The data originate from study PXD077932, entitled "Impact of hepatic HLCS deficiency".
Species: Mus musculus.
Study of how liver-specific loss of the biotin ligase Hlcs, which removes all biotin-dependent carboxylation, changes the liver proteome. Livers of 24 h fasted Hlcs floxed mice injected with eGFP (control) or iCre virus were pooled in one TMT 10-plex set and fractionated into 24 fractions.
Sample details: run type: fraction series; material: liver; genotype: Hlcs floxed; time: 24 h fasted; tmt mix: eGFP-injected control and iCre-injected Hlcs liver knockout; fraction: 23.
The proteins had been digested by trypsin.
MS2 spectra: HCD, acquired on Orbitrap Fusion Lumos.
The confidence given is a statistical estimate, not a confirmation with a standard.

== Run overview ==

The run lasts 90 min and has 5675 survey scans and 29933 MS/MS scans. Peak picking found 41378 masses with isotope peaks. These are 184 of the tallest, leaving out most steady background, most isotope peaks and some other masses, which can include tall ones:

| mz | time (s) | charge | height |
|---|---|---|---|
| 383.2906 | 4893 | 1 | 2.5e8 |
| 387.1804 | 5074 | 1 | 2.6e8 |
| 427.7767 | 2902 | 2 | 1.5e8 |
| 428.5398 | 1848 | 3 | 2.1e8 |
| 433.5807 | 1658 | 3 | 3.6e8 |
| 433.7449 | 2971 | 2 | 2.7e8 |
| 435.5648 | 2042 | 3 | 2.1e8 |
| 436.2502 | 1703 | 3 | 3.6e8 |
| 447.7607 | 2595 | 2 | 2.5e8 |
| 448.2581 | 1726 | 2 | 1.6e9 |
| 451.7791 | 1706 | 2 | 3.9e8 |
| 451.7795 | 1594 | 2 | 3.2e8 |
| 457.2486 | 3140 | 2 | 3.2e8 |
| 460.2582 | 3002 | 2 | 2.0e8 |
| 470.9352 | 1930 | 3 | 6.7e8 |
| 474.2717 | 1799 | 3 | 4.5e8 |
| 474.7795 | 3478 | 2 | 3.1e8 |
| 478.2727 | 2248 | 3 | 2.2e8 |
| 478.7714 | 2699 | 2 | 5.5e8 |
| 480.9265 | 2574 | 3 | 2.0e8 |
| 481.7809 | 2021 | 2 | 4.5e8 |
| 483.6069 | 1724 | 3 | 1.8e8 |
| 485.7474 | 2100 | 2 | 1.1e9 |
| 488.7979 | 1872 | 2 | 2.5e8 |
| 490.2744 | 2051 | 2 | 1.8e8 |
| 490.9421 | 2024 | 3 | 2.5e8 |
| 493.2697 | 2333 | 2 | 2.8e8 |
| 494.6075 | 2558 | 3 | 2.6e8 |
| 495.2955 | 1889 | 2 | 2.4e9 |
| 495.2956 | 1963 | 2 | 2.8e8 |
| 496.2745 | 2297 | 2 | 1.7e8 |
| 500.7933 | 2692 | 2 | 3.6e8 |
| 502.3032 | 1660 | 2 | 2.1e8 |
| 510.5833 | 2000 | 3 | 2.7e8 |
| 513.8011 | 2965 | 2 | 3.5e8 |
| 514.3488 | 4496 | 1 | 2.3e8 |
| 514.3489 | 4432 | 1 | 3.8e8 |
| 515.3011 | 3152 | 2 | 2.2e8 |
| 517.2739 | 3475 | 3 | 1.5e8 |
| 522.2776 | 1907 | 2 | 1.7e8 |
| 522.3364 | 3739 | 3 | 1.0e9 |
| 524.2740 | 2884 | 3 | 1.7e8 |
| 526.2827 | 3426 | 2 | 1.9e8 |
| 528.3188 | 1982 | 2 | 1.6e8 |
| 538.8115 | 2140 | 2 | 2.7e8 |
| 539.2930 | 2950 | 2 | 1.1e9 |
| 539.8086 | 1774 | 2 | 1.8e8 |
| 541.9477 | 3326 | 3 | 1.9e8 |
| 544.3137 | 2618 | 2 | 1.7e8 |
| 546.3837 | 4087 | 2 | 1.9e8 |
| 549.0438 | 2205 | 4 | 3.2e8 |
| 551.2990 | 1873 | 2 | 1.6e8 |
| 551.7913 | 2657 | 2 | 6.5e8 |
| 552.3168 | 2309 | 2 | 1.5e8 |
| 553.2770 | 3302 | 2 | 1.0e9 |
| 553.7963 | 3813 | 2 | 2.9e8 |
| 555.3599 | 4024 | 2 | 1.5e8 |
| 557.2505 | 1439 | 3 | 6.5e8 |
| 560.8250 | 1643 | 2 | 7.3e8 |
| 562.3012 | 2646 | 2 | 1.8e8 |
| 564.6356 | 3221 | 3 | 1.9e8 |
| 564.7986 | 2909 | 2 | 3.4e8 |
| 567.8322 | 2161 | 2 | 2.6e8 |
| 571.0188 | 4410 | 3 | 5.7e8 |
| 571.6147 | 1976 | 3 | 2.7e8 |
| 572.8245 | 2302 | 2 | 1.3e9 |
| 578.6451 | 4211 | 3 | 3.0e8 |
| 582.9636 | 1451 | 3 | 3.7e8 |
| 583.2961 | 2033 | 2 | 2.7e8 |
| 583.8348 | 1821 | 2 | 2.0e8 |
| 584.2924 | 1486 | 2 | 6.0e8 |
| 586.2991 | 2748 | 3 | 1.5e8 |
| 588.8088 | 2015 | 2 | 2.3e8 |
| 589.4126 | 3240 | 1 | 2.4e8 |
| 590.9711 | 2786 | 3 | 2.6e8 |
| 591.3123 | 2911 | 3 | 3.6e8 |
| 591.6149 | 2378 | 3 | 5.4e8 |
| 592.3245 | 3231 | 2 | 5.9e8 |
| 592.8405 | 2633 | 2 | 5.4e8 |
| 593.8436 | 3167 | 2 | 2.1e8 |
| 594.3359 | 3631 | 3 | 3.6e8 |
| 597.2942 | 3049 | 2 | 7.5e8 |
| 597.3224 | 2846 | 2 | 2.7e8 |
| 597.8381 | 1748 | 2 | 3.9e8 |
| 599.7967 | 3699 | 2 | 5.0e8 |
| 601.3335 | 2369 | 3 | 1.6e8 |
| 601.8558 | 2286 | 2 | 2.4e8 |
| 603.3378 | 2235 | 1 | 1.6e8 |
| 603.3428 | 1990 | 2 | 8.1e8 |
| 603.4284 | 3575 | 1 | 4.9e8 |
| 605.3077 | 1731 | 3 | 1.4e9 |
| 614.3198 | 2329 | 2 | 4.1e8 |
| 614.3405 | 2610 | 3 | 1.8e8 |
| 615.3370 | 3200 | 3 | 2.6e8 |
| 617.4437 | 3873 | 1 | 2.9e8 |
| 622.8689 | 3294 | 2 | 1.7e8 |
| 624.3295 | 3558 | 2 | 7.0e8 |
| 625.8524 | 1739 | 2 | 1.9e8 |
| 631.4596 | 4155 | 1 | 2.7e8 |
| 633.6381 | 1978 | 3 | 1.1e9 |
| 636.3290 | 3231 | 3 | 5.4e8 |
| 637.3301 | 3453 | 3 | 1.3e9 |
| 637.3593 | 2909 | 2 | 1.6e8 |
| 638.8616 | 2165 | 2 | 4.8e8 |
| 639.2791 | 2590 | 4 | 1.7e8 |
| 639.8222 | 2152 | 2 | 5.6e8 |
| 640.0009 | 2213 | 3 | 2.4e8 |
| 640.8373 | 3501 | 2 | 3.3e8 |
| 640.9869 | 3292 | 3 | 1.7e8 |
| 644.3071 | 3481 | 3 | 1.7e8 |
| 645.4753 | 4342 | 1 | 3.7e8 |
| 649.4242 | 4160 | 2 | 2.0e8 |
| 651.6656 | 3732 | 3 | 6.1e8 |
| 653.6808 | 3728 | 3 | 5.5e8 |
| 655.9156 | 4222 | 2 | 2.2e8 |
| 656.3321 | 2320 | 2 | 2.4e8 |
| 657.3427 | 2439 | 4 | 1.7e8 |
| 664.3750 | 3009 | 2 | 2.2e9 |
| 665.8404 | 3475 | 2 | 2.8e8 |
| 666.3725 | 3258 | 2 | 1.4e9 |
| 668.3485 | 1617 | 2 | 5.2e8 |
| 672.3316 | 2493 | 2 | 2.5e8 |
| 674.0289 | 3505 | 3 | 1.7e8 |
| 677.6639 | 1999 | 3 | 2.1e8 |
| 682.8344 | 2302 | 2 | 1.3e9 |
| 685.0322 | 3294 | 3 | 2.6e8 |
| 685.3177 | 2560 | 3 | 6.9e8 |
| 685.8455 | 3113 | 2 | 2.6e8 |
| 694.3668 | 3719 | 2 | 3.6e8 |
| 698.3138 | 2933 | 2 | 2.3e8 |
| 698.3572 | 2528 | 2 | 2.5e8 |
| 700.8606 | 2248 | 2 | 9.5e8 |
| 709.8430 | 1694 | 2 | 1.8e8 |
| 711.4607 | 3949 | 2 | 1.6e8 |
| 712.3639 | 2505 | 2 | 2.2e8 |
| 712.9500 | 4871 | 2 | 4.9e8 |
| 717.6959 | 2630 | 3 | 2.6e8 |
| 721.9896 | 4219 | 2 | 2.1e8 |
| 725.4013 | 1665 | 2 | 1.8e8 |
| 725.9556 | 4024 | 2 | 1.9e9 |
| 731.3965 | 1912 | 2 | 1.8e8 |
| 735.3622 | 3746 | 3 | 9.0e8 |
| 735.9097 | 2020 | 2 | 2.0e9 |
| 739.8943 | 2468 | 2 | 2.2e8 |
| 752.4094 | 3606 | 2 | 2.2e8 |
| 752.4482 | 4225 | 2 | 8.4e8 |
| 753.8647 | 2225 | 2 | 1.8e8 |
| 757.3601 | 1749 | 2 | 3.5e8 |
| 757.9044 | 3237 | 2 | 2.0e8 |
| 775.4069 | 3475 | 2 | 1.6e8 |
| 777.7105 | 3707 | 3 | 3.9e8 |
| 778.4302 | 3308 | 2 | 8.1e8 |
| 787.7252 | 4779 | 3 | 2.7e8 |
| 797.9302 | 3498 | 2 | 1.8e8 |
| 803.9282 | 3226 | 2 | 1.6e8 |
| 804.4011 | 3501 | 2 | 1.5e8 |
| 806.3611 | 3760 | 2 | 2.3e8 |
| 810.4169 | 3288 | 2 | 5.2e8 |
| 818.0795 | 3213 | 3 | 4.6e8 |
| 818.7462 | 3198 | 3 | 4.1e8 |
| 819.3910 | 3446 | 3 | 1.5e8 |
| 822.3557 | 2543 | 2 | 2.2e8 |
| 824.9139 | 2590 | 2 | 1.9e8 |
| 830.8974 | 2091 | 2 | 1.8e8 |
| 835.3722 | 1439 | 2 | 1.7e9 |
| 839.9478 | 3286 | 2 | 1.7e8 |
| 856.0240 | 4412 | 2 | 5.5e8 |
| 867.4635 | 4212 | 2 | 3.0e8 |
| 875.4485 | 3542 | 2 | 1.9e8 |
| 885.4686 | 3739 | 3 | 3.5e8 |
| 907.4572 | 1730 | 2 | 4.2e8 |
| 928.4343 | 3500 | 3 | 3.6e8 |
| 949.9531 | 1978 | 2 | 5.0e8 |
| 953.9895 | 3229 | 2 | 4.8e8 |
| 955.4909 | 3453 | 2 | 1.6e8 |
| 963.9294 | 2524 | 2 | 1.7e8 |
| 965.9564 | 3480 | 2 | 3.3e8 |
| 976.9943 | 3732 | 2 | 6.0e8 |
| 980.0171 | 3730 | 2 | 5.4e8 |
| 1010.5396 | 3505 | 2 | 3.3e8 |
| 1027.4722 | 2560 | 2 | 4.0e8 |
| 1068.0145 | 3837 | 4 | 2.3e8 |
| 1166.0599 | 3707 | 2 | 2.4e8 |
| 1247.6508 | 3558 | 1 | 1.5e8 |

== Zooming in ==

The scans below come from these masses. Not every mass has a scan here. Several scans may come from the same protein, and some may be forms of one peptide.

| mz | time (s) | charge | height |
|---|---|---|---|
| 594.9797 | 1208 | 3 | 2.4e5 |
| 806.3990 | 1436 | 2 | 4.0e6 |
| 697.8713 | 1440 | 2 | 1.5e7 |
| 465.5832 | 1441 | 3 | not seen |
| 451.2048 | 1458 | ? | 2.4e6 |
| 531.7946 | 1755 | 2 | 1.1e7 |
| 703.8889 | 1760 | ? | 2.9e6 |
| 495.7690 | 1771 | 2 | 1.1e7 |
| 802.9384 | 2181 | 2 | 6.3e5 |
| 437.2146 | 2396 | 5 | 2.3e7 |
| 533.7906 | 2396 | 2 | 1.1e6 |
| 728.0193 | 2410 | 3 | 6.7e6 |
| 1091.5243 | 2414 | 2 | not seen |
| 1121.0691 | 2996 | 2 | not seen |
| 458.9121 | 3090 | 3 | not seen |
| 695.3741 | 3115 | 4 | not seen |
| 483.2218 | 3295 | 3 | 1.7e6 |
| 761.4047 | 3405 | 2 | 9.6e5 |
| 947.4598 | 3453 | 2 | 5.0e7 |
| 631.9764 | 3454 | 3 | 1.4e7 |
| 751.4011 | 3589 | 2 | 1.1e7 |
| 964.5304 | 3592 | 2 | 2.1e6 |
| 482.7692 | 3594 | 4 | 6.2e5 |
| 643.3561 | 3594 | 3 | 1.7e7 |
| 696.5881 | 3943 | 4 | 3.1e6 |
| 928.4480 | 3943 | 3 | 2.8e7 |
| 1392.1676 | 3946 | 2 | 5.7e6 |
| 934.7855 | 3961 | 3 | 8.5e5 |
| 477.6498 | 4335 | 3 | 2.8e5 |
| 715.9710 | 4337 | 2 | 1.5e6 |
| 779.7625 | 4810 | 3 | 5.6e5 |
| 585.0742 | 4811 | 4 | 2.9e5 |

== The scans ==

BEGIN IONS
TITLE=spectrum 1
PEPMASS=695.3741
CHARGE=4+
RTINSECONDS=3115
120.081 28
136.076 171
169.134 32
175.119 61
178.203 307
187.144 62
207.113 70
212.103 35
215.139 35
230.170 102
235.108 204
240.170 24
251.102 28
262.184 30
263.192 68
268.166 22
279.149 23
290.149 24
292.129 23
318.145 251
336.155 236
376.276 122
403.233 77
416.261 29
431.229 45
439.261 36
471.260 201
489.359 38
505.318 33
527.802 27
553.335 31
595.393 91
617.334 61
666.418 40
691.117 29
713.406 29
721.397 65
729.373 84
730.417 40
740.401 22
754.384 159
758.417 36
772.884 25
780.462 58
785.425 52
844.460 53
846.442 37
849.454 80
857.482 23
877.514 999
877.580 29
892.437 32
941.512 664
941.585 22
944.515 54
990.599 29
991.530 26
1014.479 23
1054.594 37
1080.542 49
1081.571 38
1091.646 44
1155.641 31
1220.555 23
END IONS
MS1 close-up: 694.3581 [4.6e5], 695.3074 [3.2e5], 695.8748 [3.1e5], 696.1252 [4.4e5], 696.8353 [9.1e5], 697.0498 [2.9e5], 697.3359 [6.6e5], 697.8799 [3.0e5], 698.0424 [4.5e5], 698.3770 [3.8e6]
Candidates, best first:
* [+229.1629]-QLESEREVLQQQHSVQVDQLR (probable, 90%)
Source protein: NF-kappa-B essential modulator (Ikbkg, O88522)
Peaks accounted for:
- 175.12: y1
- 230.17: tag ion
- 416.26: y3
- 691.12: precursor-NH3++++
- 721.40: b10++
- 740.40: y6-H2O
- 758.42: y6
- 785.43: b11++
- 849.45: b12++
- 857.48: y7
- 944.52: y8
- 1081.57: y9

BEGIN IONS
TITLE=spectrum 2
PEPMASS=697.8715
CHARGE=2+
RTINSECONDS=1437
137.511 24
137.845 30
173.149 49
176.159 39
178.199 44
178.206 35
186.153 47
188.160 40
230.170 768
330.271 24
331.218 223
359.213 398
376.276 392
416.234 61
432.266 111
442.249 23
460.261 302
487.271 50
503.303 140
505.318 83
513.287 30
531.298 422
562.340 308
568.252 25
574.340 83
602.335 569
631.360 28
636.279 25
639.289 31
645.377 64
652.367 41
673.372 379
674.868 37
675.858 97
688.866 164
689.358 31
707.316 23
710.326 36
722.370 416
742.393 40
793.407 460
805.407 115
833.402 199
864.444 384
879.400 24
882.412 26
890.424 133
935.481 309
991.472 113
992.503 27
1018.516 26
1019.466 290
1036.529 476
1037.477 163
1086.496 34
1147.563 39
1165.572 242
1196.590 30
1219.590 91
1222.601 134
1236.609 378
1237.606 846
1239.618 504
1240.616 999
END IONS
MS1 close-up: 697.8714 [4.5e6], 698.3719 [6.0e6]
Candidates, best first:
* [+229.1629]-ETAAAC[+57.0215]GEK[+229.1629] (secure, 99%)
Source protein: Translin (Tsn, Q62348)
Peaks accounted for:
- 230.17: tag ion
- 331.22: a1
- 359.21: b1
- 376.28: y1
- 432.27: a2
- 442.25: b2-H2O
- 460.26: b2
- 503.30: a3
- 505.32: y2
- 513.29: b3-H2O
- 531.30: b3
- 562.34: y3
- 574.34: a4
- 602.34: b4
- 645.38: a5
- 673.37: b5
- 688.87: precursor-H2O++
- 689.36: precursor-NH3++
- 722.37: y4
- 793.41: y5
- 805.41: a6
- 833.40: b6
- 864.44: y6
- 890.42: b7
- 935.48: y7
- 991.47: a8
- 1018.52: y8-H2O
- 1019.47: b8
- 1036.53: y8

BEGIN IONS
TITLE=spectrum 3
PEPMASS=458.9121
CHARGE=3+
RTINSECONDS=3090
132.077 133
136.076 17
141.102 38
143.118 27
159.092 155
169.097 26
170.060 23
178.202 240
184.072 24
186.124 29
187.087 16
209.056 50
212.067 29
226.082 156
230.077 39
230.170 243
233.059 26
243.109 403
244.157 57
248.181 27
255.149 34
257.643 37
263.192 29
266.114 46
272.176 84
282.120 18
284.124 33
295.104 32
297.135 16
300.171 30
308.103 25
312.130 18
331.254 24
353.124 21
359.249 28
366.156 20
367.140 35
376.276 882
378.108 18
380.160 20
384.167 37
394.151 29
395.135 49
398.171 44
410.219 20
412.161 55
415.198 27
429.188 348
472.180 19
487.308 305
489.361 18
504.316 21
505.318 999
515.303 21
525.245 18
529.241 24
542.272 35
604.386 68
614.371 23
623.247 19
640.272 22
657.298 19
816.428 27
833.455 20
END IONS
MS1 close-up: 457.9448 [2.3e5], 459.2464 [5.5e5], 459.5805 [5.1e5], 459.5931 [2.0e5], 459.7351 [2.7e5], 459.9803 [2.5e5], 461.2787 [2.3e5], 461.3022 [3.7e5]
Candidates, best first:
* NQWIDNVEK[+229.1629] (secure, 99%)
Source protein: Vinculin (Vcl, Q64727)
Peaks accounted for:
- 159.09: imm W
- 226.08: b2-NH3
- 230.08: int. DN
- 230.17: tag ion
- 243.11: b2
- 244.16: y2-H2O++
- 272.18: int. WI-CO
- 300.17: int. WI
- 359.25: y1-NH3
- 376.28: y1
- 412.16: b3-NH3
- 415.20: int. WID
- 429.19: b3
- 487.31: y2-H2O
- 505.32: y2
- 525.25: b4-NH3
- 529.24: int. WIDN
- 542.27: b4
- 604.39: y3
- 640.27: b5-NH3
- 657.30: b5
- 816.43: y5-NH3
- 833.46: y5

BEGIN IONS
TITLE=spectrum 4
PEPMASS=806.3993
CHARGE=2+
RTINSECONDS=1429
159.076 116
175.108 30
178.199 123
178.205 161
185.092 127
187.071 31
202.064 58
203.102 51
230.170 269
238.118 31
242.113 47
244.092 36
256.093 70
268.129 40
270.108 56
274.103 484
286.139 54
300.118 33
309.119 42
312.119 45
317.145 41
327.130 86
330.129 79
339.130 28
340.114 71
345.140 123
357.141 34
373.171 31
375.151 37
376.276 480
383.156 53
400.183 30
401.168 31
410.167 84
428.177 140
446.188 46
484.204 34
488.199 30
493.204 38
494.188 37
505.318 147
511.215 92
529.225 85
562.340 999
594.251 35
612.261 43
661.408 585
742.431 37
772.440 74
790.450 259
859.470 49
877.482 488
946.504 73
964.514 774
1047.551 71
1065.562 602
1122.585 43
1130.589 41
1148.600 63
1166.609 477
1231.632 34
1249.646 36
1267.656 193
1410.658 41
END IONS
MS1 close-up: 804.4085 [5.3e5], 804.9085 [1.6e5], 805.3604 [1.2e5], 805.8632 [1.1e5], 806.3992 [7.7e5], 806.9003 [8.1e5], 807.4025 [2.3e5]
Candidates, best first:
* TGDATTTSSEVGEK[+229.1629] (secure, 99%)
Source protein: Biorientation of chromosomes in cell division protein 1-like 1 (Bod1l, E9Q6J5)
Peaks accounted for:
- 159.08: b2
- 175.11: int. TT-CO
- 185.09: int. TT-H2O
- 187.07: int. DA
- 203.10: int. TT
- 230.17: tag ion
- 244.09: int. GDA
- 256.09: b3-H2O
- 268.13: int. EVG-H2O
- 274.10: b3
- 286.14: int. EVG
- 317.15: a4
- 327.13: b4-H2O
- 345.14: b4
- 373.17: int. SEVG
- 376.28: y1
- 428.18: b5-H2O
- 446.19: b5
- 505.32: y2
- 529.23: b6-H2O
- 562.34: y3
- 661.41: y4
- 772.44: y5-H2O
- 790.45: y5
- 859.47: y6-H2O
- 877.48: y6
- 946.50: y7-H2O
- 964.51: y7
- 1047.55: y8-H2O
- 1065.56: y8
- 1148.60: y9-H2O
- 1166.61: y9
- 1249.65: y10-H2O
- 1267.66: y10

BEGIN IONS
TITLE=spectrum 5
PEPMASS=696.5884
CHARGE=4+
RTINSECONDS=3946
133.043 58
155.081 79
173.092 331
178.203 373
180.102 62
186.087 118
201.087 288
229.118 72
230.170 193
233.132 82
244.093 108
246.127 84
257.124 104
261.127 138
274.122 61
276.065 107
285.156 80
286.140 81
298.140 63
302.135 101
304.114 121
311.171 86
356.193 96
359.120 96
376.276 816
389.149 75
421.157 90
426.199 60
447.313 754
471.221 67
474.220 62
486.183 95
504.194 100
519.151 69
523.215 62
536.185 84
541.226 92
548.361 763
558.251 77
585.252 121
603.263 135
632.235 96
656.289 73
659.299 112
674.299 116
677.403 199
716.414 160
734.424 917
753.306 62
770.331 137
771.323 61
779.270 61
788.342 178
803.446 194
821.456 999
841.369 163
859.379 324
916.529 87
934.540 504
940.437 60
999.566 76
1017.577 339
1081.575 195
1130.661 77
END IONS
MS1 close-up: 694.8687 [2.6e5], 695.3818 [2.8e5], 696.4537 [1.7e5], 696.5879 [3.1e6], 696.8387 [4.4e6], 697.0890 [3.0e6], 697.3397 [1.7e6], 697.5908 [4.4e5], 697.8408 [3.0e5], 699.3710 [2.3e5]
Candidates, best first:
* AETSDVANAVLDGADC[+57.0215]IM[+15.9949]LSGETAK[+229.1629] (secure, 99%)
Source protein: Pyruvate kinase PKLR (Pklr, P53657)
Peaks accounted for:
- 133.04: imm C(cam)
- 173.09: a2
- 186.09: int. AN
- 201.09: b2
- 229.12: int. LD
- 230.17: tag ion
- 233.13: int. IM[+15.9949]-CO
- 244.09: int. DGA
- 246.13: int. C[+57.0215]I-CO
- 257.12: int. ANA
- 261.13: int. IM[+15.9949]
- 274.12: int. C[+57.0215]I
- 276.07: int. DC[+57.0215]
- 285.16: int. VAN
- 286.14: int. DVA
- 302.14: b3
- 304.11: int. TSD
- 356.19: int. VANA
- 359.12: int. DGAD
- 376.28: y1
- 389.15: int. DC[+57.0215]I
- 421.16: int. C[+57.0215]IM[+15.9949]
- 447.31: y2
- 486.18: b5-H2O
- 504.19: b5
- 536.19: int. DC[+57.0215]IM[+15.9949]
- 548.36: y3
- 585.25: b6-H2O
- 603.26: b6
- 656.29: b7-H2O
- 674.30: b7
- 677.40: y4
- 716.41: y5-H2O
- 734.42: y5
- 770.33: b8-H2O
- 788.34: b8
- 803.45: y6-H2O
- 821.46: y6
- 841.37: b9-H2O
- 859.38: b9
- 916.53: y7-H2O
- 934.54: y7
- 940.44: b10-H2O
- 1017.58: y8-CH4SO
- 1081.58: y8
- 1130.66: y9-CH4SO

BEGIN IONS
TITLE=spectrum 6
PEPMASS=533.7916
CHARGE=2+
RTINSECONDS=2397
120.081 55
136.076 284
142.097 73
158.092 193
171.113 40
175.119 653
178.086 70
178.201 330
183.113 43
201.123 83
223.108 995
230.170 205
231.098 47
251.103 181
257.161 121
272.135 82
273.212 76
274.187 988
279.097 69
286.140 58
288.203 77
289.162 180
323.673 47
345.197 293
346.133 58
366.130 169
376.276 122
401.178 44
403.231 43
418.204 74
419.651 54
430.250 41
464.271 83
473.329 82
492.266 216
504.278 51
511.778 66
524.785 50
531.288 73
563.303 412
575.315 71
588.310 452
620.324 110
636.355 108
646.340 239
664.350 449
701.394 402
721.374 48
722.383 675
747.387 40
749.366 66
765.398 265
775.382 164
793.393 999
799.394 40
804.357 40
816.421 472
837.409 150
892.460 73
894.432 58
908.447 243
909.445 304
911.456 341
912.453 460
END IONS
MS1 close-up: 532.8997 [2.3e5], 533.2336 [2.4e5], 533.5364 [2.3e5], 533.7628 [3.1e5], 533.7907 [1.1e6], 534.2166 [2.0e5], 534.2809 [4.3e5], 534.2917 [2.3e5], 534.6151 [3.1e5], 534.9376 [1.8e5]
Candidates, best first:
* [+229.1629]-DFATEVR (secure, 99%)
Source protein: Signal transducing adapter molecule 2 (Stam2, O88811)
Peaks accounted for:
- 120.08: imm F
- 158.09: y1-NH3
- 175.12: y1
- 230.17: tag ion
- 231.10: int. TE
- 257.16: y2-NH3
- 274.19: y2
- 345.20: b1
- 403.23: y3
- 464.27: a2
- 492.27: b2
- 504.28: y4
- 524.79: precursor-H2O++
- 563.30: b3
- 575.32: y5
- 636.36: a4
- 646.34: b4-H2O
- 664.35: b4
- 722.38: y6
- 765.40: a5
- 775.38: b5-H2O
- 793.39: b5
- 892.46: b6

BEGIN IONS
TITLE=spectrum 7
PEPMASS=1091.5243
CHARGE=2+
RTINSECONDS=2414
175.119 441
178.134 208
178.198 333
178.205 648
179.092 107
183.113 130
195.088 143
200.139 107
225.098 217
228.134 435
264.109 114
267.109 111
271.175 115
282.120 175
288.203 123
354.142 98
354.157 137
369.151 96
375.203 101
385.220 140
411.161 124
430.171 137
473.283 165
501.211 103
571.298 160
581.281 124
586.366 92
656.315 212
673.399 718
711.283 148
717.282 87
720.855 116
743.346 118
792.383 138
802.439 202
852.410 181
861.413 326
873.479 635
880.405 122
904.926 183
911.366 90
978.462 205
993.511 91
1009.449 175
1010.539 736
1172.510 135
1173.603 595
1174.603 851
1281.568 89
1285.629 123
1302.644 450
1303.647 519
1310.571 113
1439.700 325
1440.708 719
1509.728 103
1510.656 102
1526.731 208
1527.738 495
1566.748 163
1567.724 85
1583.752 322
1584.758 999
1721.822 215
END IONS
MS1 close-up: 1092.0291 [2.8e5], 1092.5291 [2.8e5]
Candidates, best first:
* LNFSHGSHEYHAESIANIR (secure, 99%)
Source protein: Pyruvate kinase PKLR (Pklr, P53657)
Peaks accounted for:
- 175.12: y1
- 195.09: int. HG
- 200.14: a2
- 225.10: int. SH
- 228.13: b2
- 264.11: int. SHG-H2O
- 267.11: int. HE
- 271.18: y2-NH3
- 282.12: int. SHG
- 288.20: y2
- 354.14: int. SHE
- 369.15: int. SHGS
- 375.20: b3
- 385.22: y3-NH3
- 411.16: int. GSHE
- 430.17: int. HEY
- 473.28: y4
- 501.21: int. EYHA
- 581.28: b5-H2O
- 586.37: y5
- 656.32: b6
- 673.40: y6
- 743.35: b7
- 792.38: y14++
- 802.44: y7
- 852.41: a8
- 873.48: y8
- 880.41: b8
- 993.51: y9-NH3
- 1009.45: b9
- 1010.54: y9
- 1172.51: b10
- 1173.60: y10
- 1174.60: y10 13C
- 1302.64: y11
- 1303.65: y11 13C
- 1439.70: y12
- 1526.73: y13
- 1583.75: y14

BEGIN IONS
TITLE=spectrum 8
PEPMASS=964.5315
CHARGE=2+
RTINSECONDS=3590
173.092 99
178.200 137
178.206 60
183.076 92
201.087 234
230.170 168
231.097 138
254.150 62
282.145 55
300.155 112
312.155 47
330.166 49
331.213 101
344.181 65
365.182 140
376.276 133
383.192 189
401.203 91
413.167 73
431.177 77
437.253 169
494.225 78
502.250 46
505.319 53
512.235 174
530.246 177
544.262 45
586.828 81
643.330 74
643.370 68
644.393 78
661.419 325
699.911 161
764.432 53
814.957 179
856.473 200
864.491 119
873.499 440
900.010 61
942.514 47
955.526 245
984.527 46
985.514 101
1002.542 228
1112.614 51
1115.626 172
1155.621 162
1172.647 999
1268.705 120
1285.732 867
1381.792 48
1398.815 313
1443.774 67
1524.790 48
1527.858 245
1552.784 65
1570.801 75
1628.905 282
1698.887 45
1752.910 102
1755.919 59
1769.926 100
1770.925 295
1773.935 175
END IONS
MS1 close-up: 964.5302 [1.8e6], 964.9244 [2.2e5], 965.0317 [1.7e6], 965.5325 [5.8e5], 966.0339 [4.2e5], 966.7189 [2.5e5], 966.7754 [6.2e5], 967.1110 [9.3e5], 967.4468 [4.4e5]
Candidates, best first:
* EAVTEILGIEPDREK[+229.1629] (secure, 99%)
Source protein: Translin (Tsn, Q62348)
Peaks accounted for:
- 173.09: a2
- 183.08: b2-H2O
- 201.09: b2
- 230.17: tag ion
- 231.10: int. TE
- 282.15: b3-H2O
- 300.16: b3
- 312.16: int. VTE-H2O
- 330.17: int. VTE
- 344.18: int. TEI
- 376.28: y1
- 383.19: b4-H2O
- 401.20: b4
- 502.25: a5
- 505.32: y2
- 512.24: b5-H2O
- 530.25: b5
- 586.83: y8++
- 643.33: b6
- 643.37: y9++
- 644.39: y3-NH3
- 661.42: y3
- 699.91: y10++
- 764.43: y11++
- 814.96: y12++
- 856.47: y5-NH3
- 864.49: y13++
- 873.50: y5
- 900.01: y14++
- 955.53: precursor-H2O++
- 984.53: y6-H2O
- 985.51: y6-NH3
- 1002.54: y6
- 1115.63: y7
- 1155.62: y8-NH3
- 1172.65: y8
- 1268.71: y9-NH3
- 1285.73: y9
- 1381.79: y10-NH3
- 1398.82: y10
- 1524.79: a14
- 1527.86: y11
- 1552.78: b14
- 1628.91: y12

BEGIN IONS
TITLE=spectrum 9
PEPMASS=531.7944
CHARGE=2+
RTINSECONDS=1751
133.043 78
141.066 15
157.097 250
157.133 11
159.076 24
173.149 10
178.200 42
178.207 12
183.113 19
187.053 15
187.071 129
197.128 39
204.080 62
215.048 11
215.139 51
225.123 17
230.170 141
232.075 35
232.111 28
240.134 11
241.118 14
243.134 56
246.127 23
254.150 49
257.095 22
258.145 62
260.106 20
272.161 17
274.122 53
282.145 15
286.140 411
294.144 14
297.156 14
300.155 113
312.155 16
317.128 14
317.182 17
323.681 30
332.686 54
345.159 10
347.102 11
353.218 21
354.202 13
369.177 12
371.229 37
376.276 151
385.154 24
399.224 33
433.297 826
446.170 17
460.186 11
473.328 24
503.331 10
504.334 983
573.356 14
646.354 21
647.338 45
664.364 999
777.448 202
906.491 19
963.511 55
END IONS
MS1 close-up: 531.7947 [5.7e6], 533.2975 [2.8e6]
Candidates, best first:
* VGELC[+57.0215]AGK[+229.1629] (secure, 99%)
Source protein: Vinculin (Vcl, Q64727)
Peaks accounted for:
- 133.04: imm C(cam)
- 157.10: b2
- 159.08: int. GE-CO
- 187.07: int. GE
- 204.08: int. C[+57.0215]A-CO
- 215.14: int. EL-CO
- 225.12: int. EL-H2O
- 230.17: tag ion
- 232.08: int. C[+57.0215]A
- 243.13: int. EL
- 246.13: int. LC[+57.0215]-CO
- 258.15: a3
- 274.12: int. LC[+57.0215]
- 282.15: int. GEL-H2O
- 286.14: b3
- 300.16: int. GEL
- 332.69: y4++
- 345.16: int. LC[+57.0215]A
- 371.23: a4
- 376.28: y1
- 399.22: b4
- 433.30: y2
- 460.19: int. GELC[+57.0215]
- 504.33: y3
- 646.35: y4-H2O
- 647.34: y4-NH3
- 664.36: y4
- 777.45: y5
- 906.49: y6
- 963.51: y7

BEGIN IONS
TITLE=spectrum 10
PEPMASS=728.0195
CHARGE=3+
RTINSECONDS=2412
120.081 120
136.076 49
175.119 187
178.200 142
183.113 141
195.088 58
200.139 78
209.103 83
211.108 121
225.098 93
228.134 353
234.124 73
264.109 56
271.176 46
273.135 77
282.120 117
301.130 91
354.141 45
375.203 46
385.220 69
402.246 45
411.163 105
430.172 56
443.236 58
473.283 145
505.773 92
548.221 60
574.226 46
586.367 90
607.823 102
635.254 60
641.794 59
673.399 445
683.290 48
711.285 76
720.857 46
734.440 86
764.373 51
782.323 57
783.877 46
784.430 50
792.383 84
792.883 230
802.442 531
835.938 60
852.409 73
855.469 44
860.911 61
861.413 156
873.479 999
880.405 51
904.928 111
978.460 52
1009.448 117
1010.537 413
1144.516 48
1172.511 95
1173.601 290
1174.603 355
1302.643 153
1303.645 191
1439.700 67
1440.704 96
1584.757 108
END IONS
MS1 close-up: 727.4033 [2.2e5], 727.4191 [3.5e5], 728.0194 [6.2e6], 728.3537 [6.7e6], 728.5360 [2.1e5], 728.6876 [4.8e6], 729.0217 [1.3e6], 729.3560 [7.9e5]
The same neutral mass as scan 7, in a different charge state and at about the same time. The peaks in common include that scan's y6, y7, y8, y9, y10, y11, y12 and y14++.
Candidates, best first:
* LNFSHGSHEYHAESIANIR (secure, 99%)
Source protein: Pyruvate kinase PKLR (Pklr, P53657)
Peaks accounted for:
- 120.08: imm F
- 136.08: imm Y
- 175.12: y1
- 195.09: int. HG
- 200.14: a2
- 209.10: int. HA
- 211.11: b2-NH3
- 225.10: int. SH
- 228.13: b2
- 264.11: int. SHG-H2O
- 271.18: y2-NH3
- 273.14: int. YH-CO
- 282.12: int. SHG
- 301.13: int. YH
- 354.14: int. SHE
- 375.20: b3
- 385.22: y3-NH3
- 402.25: y3
- 411.16: int. GSHE
- 430.17: int. HEY
- 473.28: y4
- 505.77: y9++
- 586.37: y5
- 673.40: y6
- 784.43: y7-H2O
- 792.38: y14++
- 802.44: y7
- 852.41: a8
- 855.47: y8-H2O
- 860.91: y15++
- 873.48: y8
- 880.41: b8
- 1009.45: b9
- 1010.54: y9
- 1144.52: a10
- 1172.51: b10
- 1173.60: y10
- 1174.60: y10 13C
- 1302.64: y11
- 1303.65: y11 13C
- 1439.70: y12
- 1440.70: y12 13C

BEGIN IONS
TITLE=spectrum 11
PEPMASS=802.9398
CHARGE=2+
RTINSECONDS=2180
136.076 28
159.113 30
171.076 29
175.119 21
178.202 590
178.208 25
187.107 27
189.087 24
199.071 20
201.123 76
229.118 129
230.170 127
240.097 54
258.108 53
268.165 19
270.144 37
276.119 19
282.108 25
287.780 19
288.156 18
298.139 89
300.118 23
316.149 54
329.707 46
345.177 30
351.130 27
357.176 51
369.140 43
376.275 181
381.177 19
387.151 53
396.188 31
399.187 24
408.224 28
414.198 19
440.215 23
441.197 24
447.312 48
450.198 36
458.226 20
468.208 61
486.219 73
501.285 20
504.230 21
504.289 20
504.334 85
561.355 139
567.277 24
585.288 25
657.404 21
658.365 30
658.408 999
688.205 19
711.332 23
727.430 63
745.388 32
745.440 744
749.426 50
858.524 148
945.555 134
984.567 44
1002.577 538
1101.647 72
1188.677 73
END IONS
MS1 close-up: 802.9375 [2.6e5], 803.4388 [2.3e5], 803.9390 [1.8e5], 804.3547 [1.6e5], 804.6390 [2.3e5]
Candidates, best first:
* VESTSVGSISPGGAK[+229.1629] (secure, 99%)
Source protein: Band 4.1-like protein 3 (Epb41l3, Q9WV92)
Peaks accounted for:
- 159.11: int. SV-CO
- 171.08: int. ST-H2O
- 187.11: int. SV
- 189.09: int. ST
- 201.12: a2
- 229.12: b2
- 230.17: tag ion
- 258.11: int. STS-H2O
- 276.12: int. STS
- 288.16: a3
- 298.14: b3-H2O
- 316.15: b3
- 345.18: int. TSVG
- 376.28: y1
- 399.19: b4-H2O
- 447.31: y2
- 486.22: b5-H2O
- 504.23: b5
- 504.33: y3
- 561.36: y4
- 585.29: b6-H2O
- 658.41: y5
- 727.43: y6-H2O
- 745.44: y6
- 858.52: y7
- 945.56: y8
- 984.57: y9-H2O
- 1002.58: y9
- 1101.65: y10
- 1188.68: y11

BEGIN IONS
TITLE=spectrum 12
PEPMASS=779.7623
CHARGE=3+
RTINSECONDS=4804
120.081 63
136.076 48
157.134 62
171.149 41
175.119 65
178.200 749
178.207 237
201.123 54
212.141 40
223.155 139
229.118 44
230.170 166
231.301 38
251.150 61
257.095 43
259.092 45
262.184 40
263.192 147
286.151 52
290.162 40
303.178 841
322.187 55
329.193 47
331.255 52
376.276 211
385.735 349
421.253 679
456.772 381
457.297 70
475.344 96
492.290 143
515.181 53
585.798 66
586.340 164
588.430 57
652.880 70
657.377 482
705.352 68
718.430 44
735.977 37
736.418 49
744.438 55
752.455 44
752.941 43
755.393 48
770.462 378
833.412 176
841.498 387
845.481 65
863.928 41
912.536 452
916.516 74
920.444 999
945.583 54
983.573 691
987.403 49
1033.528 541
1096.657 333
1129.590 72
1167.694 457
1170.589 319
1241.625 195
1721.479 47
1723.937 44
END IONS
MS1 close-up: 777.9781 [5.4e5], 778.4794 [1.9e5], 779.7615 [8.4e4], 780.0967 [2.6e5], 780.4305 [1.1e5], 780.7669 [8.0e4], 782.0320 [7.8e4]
Candidates, best first:
* [+229.1629]-GAVEALAAALAHISGATSVDQR (secure, 99%)
Source protein: Nucleolar RNA helicase 2 (Ddx21, Q9JIK5)
Peaks accounted for:
- 175.12: y1
- 201.12: int. IS
- 223.16: int. HI-CO
- 229.12: int. VE
- 230.17: tag ion
- 251.15: int. HI
- 286.15: y2-NH3
- 303.18: y2
- 322.19: int. LAH
- 457.30: b3
- 585.80: y11++
- 586.34: b4
- 652.88: b12++
- 657.38: b5
- 705.35: y6
- 752.46: b6-H2O
- 752.94: b14++
- 770.46: b6
- 833.41: y8
- 841.50: b7
- 912.54: b8
- 920.44: y9
- 983.57: b9
- 1033.53: y10
- 1096.66: b10
- 1167.69: b11
- 1170.59: y11
- 1241.63: y12

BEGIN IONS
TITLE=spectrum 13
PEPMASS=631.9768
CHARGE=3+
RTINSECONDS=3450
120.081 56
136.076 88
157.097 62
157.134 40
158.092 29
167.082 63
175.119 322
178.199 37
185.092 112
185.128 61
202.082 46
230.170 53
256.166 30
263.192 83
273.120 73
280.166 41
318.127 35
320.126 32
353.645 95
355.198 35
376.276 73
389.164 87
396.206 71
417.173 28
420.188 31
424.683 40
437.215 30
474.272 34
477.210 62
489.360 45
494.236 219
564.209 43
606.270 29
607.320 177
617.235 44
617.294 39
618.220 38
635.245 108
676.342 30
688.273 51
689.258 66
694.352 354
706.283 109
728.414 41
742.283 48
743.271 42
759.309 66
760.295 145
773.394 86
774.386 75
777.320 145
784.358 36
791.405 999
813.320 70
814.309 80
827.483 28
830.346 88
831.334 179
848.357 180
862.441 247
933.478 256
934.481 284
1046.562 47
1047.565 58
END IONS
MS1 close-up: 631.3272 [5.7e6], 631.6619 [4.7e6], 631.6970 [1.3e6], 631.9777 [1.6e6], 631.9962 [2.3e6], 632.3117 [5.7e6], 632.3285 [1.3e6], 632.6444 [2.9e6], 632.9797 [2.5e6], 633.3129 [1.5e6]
Candidates, best first:
* NSNTM[+15.9949]AAAALAAPSLGFDR (secure, 99%)
Source protein: Aspartate dehydrogenase domain-containing protein (Aspdh, Q9DCQ2)
Peaks accounted for:
- 120.08: imm F
- 157.10: int. PS-CO
- 157.13: int. AL-CO
- 158.09: y1-NH3
- 167.08: int. PS-H2O
- 175.12: y1
- 185.09: int. PS
- 185.13: int. AL
- 202.08: b2
- 256.17: int. AAL
- 273.12: y2-NH3
- 320.13: int. TM[+15.9949]A
- 355.20: int. PSLG
- 396.21: y7++
- 417.17: b4
- 420.19: y3-NH3
- 437.22: y3
- 477.21: y4-NH3
- 494.24: y4
- 564.21: b5
- 607.32: y5
- 617.24: b6-H2O
- 617.29: int. PSLGFD
- 618.22: b6-NH3
- 635.25: b6
- 676.34: y6-H2O
- 688.27: b7-H2O
- 689.26: b7-NH3
- 694.35: y6
- 706.28: b7
- 759.31: b8-H2O
- 760.30: b8-NH3
- 773.39: y7-H2O
- 774.39: y7-NH3
- 777.32: b8
- 784.36: b9-CH4SO
- 791.41: y7
- 830.35: b9-H2O
- 831.33: b9-NH3
- 848.36: b9
- 862.44: y8
- 933.48: y9
- 934.48: y9 13C
- 1046.56: y10
- 1047.57: y10 13C

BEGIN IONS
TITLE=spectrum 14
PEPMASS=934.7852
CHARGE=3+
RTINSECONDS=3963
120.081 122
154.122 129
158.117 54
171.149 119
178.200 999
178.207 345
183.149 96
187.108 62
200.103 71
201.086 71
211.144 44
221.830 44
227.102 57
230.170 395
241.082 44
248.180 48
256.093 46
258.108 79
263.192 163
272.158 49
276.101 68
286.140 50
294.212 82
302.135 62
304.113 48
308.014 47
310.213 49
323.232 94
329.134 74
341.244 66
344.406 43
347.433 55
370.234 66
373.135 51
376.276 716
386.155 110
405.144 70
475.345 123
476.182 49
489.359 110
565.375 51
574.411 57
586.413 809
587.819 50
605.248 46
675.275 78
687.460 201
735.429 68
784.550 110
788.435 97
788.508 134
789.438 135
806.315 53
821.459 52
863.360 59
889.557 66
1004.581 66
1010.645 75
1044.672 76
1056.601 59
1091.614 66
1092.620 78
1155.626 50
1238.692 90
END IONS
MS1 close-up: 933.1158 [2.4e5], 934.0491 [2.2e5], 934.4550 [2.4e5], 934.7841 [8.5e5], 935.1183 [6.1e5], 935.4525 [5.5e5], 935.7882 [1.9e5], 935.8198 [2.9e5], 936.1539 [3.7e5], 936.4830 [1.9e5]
Candidates, best first:
* AQM[+15.9949]QEAMTQEVSDVFSDTTTPIK[+229.1629] (probable, 90%)
* AQMQEAM[+15.9949]TQEVSDVFSDTTTPIK[+229.1629] (outside chance, 5%)
Source protein: Vinculin (Vcl, Q64727)
Fragments explained for the first candidate:
- 120.08: imm F
- 200.10: b2
- 230.17: tag ion
- 302.14: int. VSD
- 304.11: int. SDT
- 376.28: y1
- 405.14: int. M[+15.9949]QE
- 476.18: int. M[+15.9949]QEA
- 489.36: y2
- 586.41: y3
- 675.28: b6
- 687.46: y4
- 788.51: y5
- 806.32: b7
- 889.56: y6
- 1004.58: y7
- 1091.61: y8
- 1092.62: y8 13C
- 1238.69: y9

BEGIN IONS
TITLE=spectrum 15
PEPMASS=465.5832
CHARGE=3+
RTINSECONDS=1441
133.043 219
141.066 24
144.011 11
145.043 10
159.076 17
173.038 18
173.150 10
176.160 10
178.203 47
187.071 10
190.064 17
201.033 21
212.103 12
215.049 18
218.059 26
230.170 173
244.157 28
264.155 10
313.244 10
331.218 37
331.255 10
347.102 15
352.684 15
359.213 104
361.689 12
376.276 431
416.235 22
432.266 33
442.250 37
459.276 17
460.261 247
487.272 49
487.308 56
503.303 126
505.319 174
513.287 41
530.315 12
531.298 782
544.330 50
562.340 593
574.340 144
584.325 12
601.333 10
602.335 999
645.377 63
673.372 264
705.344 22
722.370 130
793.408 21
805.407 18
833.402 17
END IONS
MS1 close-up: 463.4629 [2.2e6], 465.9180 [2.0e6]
Same neutral mass as scan 2, at another charge and at about the same time. The peaks in common include scan 2's b4, b5, b6, y1, y2, y3, y4 and y5.
Candidates, best first:
* [+229.1629]-ETAAAC[+57.0215]GEK[+229.1629] (secure, 99%)
Source protein: Translin (Tsn, Q62348)
Peaks accounted for:
- 133.04: imm C(cam)
- 159.08: int. GE-CO
- 187.07: int. GE
- 190.06: int. C[+57.0215]G-CO
- 218.06: int. C[+57.0215]G
- 230.17: tag ion
- 244.16: y2-H2O++
- 331.22: a1
- 347.10: int. C[+57.0215]GE
- 352.68: y4-H2O++
- 359.21: b1
- 361.69: y4++
- 376.28: y1
- 432.27: a2
- 442.25: b2-H2O
- 460.26: b2
- 487.31: y2-H2O
- 503.30: a3
- 505.32: y2
- 513.29: b3-H2O
- 531.30: b3
- 544.33: y3-H2O
- 562.34: y3
- 574.34: a4
- 584.33: b4-H2O
- 602.34: b4
- 645.38: a5
- 673.37: b5
- 705.34: y4-NH3
- 722.37: y4
- 793.41: y5
- 805.41: a6
- 833.40: b6

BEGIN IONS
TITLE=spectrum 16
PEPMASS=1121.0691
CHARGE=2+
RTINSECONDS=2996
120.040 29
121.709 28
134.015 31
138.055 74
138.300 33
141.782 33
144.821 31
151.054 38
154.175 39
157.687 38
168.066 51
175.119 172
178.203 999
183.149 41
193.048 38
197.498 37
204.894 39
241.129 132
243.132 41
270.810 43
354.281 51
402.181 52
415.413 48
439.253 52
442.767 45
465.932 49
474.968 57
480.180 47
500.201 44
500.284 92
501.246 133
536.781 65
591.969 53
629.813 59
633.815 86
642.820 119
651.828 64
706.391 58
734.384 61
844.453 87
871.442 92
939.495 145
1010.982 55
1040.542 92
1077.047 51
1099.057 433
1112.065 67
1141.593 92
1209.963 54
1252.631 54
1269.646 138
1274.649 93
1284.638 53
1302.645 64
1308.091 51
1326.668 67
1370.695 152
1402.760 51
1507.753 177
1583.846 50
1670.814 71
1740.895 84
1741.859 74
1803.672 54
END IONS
Candidates, best first:
* TRLEAYHTQTTPLVEYYR (secure, 99%)
Source protein: Adenylate kinase 2, mitochondrial (Ak2, Q9WTP6)
Peaks accounted for:
- 175.12: y1
- 241.13: b2-NH3
- 402.18: int. YHT
- 439.25: int. PLVE
- 500.28: b4
- 501.25: y3
- 642.82: b11-H2O++
- 651.83: b11++
- 706.39: a6
- 734.38: b6
- 871.44: b7
- 939.50: y7
- 1040.54: y8
- 1112.07: precursor-H2O++
- 1141.59: y9
- 1252.63: y10-NH3
- 1269.65: y10
- 1274.65: a11
- 1284.64: b11-H2O
- 1302.65: b11
- 1370.70: y11
- 1507.75: y12
- 1670.81: y13
- 1740.90: b15
- 1741.86: y14

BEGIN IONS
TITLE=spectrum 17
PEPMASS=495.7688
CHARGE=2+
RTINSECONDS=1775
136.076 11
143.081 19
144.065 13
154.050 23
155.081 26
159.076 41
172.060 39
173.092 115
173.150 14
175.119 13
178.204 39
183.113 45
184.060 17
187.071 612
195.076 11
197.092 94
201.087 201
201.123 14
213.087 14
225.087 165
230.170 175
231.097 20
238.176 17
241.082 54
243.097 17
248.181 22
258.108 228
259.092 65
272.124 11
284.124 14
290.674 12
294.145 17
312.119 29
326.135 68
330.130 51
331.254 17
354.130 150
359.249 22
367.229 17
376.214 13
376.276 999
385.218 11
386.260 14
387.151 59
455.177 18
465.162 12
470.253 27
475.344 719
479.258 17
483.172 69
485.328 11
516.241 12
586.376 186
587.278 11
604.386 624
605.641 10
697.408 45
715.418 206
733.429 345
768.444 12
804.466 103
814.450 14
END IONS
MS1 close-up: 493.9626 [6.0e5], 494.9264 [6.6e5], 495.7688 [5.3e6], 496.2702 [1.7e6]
Candidates, best first:
* [+42.0106]-SAEGVEK[+229.1629] (uncertain, 40%)
* [+42.0106]-SAEGEVK[+229.1629] (uncertain, 40%)
Source protein: Histone-lysine N-methyltransferase SETMAR (Setmar, Q80UJ9), if the peptide is right
Fragments explained for the first candidate:
- 173.09: a2
- 201.09: b2
- 230.17: tag ion
- 258.11: int. AEG
- 312.12: b3-H2O
- 330.13: b3
- 359.25: y1-NH3
- 376.28: y1
- 387.15: b4
- 586.38: y3-H2O
- 604.39: y3

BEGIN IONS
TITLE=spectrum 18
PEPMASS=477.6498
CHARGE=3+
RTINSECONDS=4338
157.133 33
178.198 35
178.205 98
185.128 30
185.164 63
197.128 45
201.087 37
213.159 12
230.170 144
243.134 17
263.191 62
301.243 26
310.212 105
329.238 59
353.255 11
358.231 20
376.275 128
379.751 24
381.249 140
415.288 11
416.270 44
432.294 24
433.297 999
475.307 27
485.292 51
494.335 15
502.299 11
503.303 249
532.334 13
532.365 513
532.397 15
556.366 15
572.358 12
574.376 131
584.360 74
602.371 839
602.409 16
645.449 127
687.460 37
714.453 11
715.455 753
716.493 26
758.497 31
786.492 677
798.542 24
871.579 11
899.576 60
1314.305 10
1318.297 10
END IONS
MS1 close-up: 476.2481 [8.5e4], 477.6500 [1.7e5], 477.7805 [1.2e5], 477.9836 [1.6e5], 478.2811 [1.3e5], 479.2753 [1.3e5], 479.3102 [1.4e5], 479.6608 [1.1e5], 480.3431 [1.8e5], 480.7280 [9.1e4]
Candidates, best first:
* [+229.1629]-VSSVLALVGK[+229.1629] (secure, 99%)
Source protein: Cytoglobin (Cygb, Q9CX80)
Peaks accounted for:
- 157.13: int. LA-CO
- 185.13: int. LA
- 185.16: int. VL-CO
- 213.16: int. VL
- 230.17: tag ion
- 301.24: a1
- 329.24: b1
- 376.28: y1
- 415.29: y6++
- 416.27: b2
- 433.30: y2
- 475.31: a3
- 485.29: b3-H2O
- 503.30: b3
- 532.37: y3
- 574.38: a4
- 584.36: b4-H2O
- 602.37: b4
- 645.45: y4
- 687.46: a5
- 715.46: b5
- 716.49: y5
- 758.50: a6
- 786.49: b6
- 871.58: a7
- 899.58: b7

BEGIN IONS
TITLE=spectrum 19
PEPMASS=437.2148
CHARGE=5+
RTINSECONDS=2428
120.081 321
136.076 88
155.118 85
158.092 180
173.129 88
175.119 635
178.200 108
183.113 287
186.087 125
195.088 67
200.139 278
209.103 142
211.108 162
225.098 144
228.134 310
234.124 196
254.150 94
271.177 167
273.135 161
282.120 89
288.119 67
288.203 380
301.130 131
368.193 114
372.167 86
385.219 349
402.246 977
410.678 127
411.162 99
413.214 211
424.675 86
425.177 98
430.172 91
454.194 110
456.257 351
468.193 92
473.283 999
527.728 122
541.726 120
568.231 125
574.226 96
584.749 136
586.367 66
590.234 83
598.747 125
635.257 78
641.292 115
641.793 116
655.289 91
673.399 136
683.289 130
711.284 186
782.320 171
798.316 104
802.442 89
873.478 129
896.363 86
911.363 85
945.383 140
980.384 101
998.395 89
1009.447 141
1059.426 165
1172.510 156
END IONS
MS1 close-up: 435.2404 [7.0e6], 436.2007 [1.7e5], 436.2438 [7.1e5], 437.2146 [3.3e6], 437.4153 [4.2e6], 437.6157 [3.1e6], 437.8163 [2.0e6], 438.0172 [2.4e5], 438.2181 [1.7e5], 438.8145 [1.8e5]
The same neutral mass as scan 10, in a different charge state and at about the same time. The peaks in common include that scan's b10, y1, y3, y4, y5, y6, y7 and y8.
Candidates, best first:
* LNFSHGSHEYHAESIANIR (secure, 99%)
Source protein: Pyruvate kinase PKLR (Pklr, P53657)
Peaks accounted for:
- 120.08: imm F
- 136.08: imm Y
- 158.09: y1-NH3
- 175.12: y1
- 186.09: int. AN
- 195.09: int. HG
- 200.14: a2
- 209.10: int. HA
- 211.11: b2-NH3
- 225.10: int. SH
- 228.13: b2
- 271.18: y2-NH3
- 273.14: int. YH-CO
- 282.12: int. SHG
- 288.12: int. AES
- 288.20: y2
- 301.13: int. YH
- 372.17: int. FSH
- 385.22: y3-NH3
- 402.25: y3
- 411.16: int. GSHE
- 425.18: int. HAES
- 430.17: int. HEY
- 456.26: y4-NH3
- 473.28: y4
- 586.37: y5
- 655.29: b11++
- 673.40: y6
- 802.44: y7
- 873.48: y8
- 1009.45: b9
- 1172.51: b10

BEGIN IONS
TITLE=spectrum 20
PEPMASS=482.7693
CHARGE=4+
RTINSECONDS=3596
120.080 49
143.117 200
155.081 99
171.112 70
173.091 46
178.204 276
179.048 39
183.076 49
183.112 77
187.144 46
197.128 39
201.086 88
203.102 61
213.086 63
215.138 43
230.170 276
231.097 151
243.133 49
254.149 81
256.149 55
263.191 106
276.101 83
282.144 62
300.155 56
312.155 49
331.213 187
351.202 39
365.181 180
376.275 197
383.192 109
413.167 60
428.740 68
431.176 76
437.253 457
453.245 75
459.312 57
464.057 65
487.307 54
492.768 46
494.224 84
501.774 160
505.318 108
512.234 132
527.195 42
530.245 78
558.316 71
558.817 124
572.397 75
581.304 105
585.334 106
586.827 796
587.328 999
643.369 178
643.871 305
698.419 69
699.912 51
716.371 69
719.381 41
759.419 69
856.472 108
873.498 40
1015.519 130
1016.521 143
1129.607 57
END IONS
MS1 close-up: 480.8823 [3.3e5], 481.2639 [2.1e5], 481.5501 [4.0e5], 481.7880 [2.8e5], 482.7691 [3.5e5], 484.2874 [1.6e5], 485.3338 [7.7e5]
The same neutral mass as scan 8, at another charge and at about the same time. The peaks in common include scan 8's b3, b5, y1, y2, y5, y8++, y9++ and y10++.
Candidates, best first:
* EAVTEILGIEPDREK[+229.1629] (secure, 99%)
Source protein: Translin (Tsn, Q62348)
Peaks accounted for:
- 143.12: int. AV-CO
- 171.11: int. AV
- 173.09: a2
- 183.08: b2-H2O
- 201.09: b2
- 203.10: int. TE-CO
- 213.09: int. PD
- 215.14: int. EI-CO
- 230.17: tag ion
- 231.10: int. TE
- 243.13: int. EI
- 282.14: b3-H2O
- 300.16: b3
- 331.21: y3++
- 376.28: y1
- 383.19: b4-H2O
- 428.74: y5-NH3++
- 437.25: y5++
- 487.31: y2-H2O
- 492.77: y6-H2O++
- 501.77: y6++
- 505.32: y2
- 512.23: b5-H2O
- 530.25: b5
- 558.32: y7++
- 586.83: y8++
- 587.33: y8++ 13C
- 643.37: y9++
- 699.91: y10++
- 759.42: y4-NH3
- 856.47: y5-NH3
- 873.50: y5

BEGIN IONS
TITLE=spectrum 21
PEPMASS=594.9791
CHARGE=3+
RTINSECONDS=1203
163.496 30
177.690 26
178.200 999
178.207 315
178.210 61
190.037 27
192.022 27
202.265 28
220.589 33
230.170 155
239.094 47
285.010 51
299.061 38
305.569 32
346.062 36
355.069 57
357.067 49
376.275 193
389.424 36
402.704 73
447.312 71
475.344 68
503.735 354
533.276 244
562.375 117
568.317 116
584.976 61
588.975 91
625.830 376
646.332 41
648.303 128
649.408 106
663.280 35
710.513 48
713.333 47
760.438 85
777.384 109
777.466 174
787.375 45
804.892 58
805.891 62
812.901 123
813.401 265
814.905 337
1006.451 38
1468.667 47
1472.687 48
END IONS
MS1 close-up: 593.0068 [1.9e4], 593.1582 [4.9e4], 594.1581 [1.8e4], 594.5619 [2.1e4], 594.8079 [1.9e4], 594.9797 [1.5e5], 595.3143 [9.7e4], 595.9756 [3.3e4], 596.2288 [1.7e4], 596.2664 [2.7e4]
Candidates, best first:
* [+229.1629]-STDDRSDQSSVK[+229.1629] (secure, 99%)
Source protein: 3'-5' RNA helicase YTHDC2 (Ythdc2, B2RR83)
Peaks accounted for:
- 230.17: tag ion
- 376.28: y1
- 402.70: b5++
- 475.34: y2
- 503.74: b7++
- 533.28: b3
- 562.38: y3
- 568.32: y8++
- 588.98: precursor-H2O+++
- 625.83: y9++
- 648.30: b4
- 649.41: y4
- 760.44: y5-NH3
- 777.47: y5
- 787.38: b5-NH3

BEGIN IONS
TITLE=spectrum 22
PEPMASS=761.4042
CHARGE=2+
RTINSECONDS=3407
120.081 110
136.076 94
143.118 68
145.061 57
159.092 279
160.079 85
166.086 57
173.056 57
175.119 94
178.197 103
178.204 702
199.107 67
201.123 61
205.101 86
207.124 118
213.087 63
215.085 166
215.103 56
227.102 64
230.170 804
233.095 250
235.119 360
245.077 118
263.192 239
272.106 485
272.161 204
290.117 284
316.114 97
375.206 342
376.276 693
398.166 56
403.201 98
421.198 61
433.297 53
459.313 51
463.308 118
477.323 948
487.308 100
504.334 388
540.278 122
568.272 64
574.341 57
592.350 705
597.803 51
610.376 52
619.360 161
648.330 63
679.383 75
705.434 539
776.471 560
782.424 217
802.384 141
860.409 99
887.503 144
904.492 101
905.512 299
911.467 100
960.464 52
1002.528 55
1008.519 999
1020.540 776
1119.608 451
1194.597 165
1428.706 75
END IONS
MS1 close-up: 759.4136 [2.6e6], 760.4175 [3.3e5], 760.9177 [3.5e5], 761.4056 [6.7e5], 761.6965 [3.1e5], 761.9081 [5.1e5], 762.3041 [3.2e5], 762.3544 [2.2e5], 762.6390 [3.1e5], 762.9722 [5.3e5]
Candidates, best first:
* MTGLVDEAIDTK[+229.1629] (secure, 99%)
Source protein: Vinculin (Vcl, Q64727)
Peaks accounted for:
- 205.10: a2
- 215.09: b2-H2O
- 215.10: int. VD
- 230.17: tag ion
- 233.10: b2
- 245.08: int. DE
- 272.11: b3-H2O
- 272.16: int. TGL
- 290.12: b3
- 316.11: int. DEA
- 375.21: a4
- 376.28: y1
- 403.20: b4
- 459.31: y2-H2O
- 477.32: y2
- 574.34: y3-H2O
- 592.35: y3
- 705.43: y4
- 776.47: y5
- 887.50: y6-H2O
- 905.51: y6
- 1002.53: y7-H2O
- 1020.54: y7
- 1119.61: y8

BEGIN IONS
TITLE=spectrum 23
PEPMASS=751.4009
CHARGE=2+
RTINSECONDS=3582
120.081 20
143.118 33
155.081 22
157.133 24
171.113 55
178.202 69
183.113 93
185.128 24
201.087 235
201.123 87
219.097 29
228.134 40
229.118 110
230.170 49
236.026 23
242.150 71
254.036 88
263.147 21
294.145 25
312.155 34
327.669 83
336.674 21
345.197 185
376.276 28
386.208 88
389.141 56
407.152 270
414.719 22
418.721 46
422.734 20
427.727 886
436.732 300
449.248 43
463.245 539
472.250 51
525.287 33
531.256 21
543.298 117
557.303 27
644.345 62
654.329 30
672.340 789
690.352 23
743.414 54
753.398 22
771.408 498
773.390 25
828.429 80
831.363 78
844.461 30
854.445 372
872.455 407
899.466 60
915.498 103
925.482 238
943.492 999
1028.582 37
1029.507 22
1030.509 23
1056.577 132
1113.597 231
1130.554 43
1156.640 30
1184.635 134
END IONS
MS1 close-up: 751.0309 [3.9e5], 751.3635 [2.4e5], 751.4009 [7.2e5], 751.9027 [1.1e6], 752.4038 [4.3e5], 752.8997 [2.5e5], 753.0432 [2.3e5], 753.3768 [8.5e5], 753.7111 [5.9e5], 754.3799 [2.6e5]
Candidates, best first:
* [+229.1629]-DPTEVTAIGAVEA (secure, 99%)
Source protein: Pyruvate kinase PKLR (Pklr, P53657)
Peaks accounted for:
- 143.12: int. IG-CO
- 157.13: int. AI-CO
- 171.11: int. IG
- 183.11: int. VT-H2O
- 185.13: int. AI
- 201.09: y2-H2O
- 201.12: int. VT
- 219.10: y2
- 228.13: int. GAV
- 229.12: int. EV
- 230.17: tag ion
- 242.15: int. AIG
- 345.20: b1
- 525.29: b3-H2O
- 543.30: b3
- 644.35: a4
- 654.33: b4-H2O
- 672.34: b4
- 743.41: a5
- 753.40: b5-H2O
- 771.41: b5
- 844.46: a6
- 854.45: b6-H2O
- 872.46: b6
- 915.50: a7
- 925.48: b7-H2O
- 943.49: b7
- 1028.58: a8
- 1056.58: b8
- 1113.60: b9
- 1156.64: a10
- 1184.64: b10

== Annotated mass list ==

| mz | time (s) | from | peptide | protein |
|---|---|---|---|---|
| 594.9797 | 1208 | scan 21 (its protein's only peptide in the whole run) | [+229.1629]-STDDRSDQSSVK[+229.1629] | Ythdc2 (rests on one peptide) |
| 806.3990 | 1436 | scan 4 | TGDATTTSSEVGEK[+229.1629] | Bod1l |
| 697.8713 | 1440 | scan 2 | [+229.1629]-ETAAAC[+57.0215]GEK[+229.1629] | Tsn |
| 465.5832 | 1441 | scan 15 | [+229.1629]-ETAAAC[+57.0215]GEK[+229.1629] | Tsn |
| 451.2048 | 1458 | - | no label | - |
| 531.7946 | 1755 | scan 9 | VGELC[+57.0215]AGK[+229.1629] | Vcl |
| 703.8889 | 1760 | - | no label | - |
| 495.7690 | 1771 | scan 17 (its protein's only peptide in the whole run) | [+42.0106]-SAEGVEK[+229.1629] (only a guess) | Setmar, if the peptide is right (rests on one peptide) |
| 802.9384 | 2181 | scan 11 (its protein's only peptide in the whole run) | VESTSVGSISPGGAK[+229.1629] | Epb41l3 (rests on one peptide) |
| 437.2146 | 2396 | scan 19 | LNFSHGSHEYHAESIANIR | Pklr |
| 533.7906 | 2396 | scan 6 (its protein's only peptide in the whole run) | [+229.1629]-DFATEVR | Stam2 (rests on one peptide) |
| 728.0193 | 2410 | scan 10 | LNFSHGSHEYHAESIANIR | Pklr |
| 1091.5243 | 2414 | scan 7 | LNFSHGSHEYHAESIANIR | Pklr |
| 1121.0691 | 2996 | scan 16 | TRLEAYHTQTTPLVEYYR | Ak2 |
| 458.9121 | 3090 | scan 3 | NQWIDNVEK[+229.1629] | Vcl |
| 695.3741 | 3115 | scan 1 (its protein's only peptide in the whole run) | [+229.1629]-QLESEREVLQQQHSVQVDQLR | Ikbkg (rests on one peptide) |
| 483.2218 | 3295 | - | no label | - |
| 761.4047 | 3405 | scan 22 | MTGLVDEAIDTK[+229.1629] | Vcl |
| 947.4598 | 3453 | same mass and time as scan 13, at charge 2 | NSNTM[+15.9949]AAAALAAPSLGFDR | Aspdh |
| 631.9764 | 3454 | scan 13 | NSNTM[+15.9949]AAAALAAPSLGFDR | Aspdh |
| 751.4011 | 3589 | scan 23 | [+229.1629]-DPTEVTAIGAVEA | Pklr |
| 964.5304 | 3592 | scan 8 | EAVTEILGIEPDREK[+229.1629] | Tsn |
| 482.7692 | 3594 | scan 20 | EAVTEILGIEPDREK[+229.1629] | Tsn |
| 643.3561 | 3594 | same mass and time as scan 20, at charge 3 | EAVTEILGIEPDREK[+229.1629] | Tsn |
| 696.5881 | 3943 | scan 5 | AETSDVANAVLDGADC[+57.0215]IM[+15.9949]LSGETAK[+229.1629] | Pklr |
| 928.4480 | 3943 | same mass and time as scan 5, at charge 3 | AETSDVANAVLDGADC[+57.0215]IM[+15.9949]LSGETAK[+229.1629] | Pklr |
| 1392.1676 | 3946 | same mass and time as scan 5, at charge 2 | AETSDVANAVLDGADC[+57.0215]IM[+15.9949]LSGETAK[+229.1629] | Pklr |
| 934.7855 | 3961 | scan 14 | AQM[+15.9949]QEAMTQEVSDVFSDTTTPIK[+229.1629] (site uncertain) | Vcl |
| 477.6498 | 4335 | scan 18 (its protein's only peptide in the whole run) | [+229.1629]-VSSVLALVGK[+229.1629] | Cygb (rests on one peptide) |
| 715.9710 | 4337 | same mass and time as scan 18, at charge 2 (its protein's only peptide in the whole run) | [+229.1629]-VSSVLALVGK[+229.1629] | Cygb (rests on one peptide) |
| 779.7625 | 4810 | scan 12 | [+229.1629]-GAVEALAAALAHISGATSVDQR | Ddx21 |
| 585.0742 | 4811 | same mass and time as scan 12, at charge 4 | [+229.1629]-GAVEALAAALAHISGATSVDQR | Ddx21 |

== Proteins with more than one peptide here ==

- Scans 2, 8, 15 and 20: 2 peptides of Translin (Tsn, Q62348). These scans cover residues 117-131 and 220-228 of its 228 residues.
- Scans 3, 9, 14 and 22: 4 peptides of Vinculin (Vcl, Q64727). These scans cover residues 309-316, 585-607 and 700-720 of its 1066 residues.
- Scans 5, 7, 10, 19 and 23: 3 peptides of Pyruvate kinase PKLR (Pklr, P53657). These scans cover residues 117-135, 386-410 and 450-462 of its 574 residues.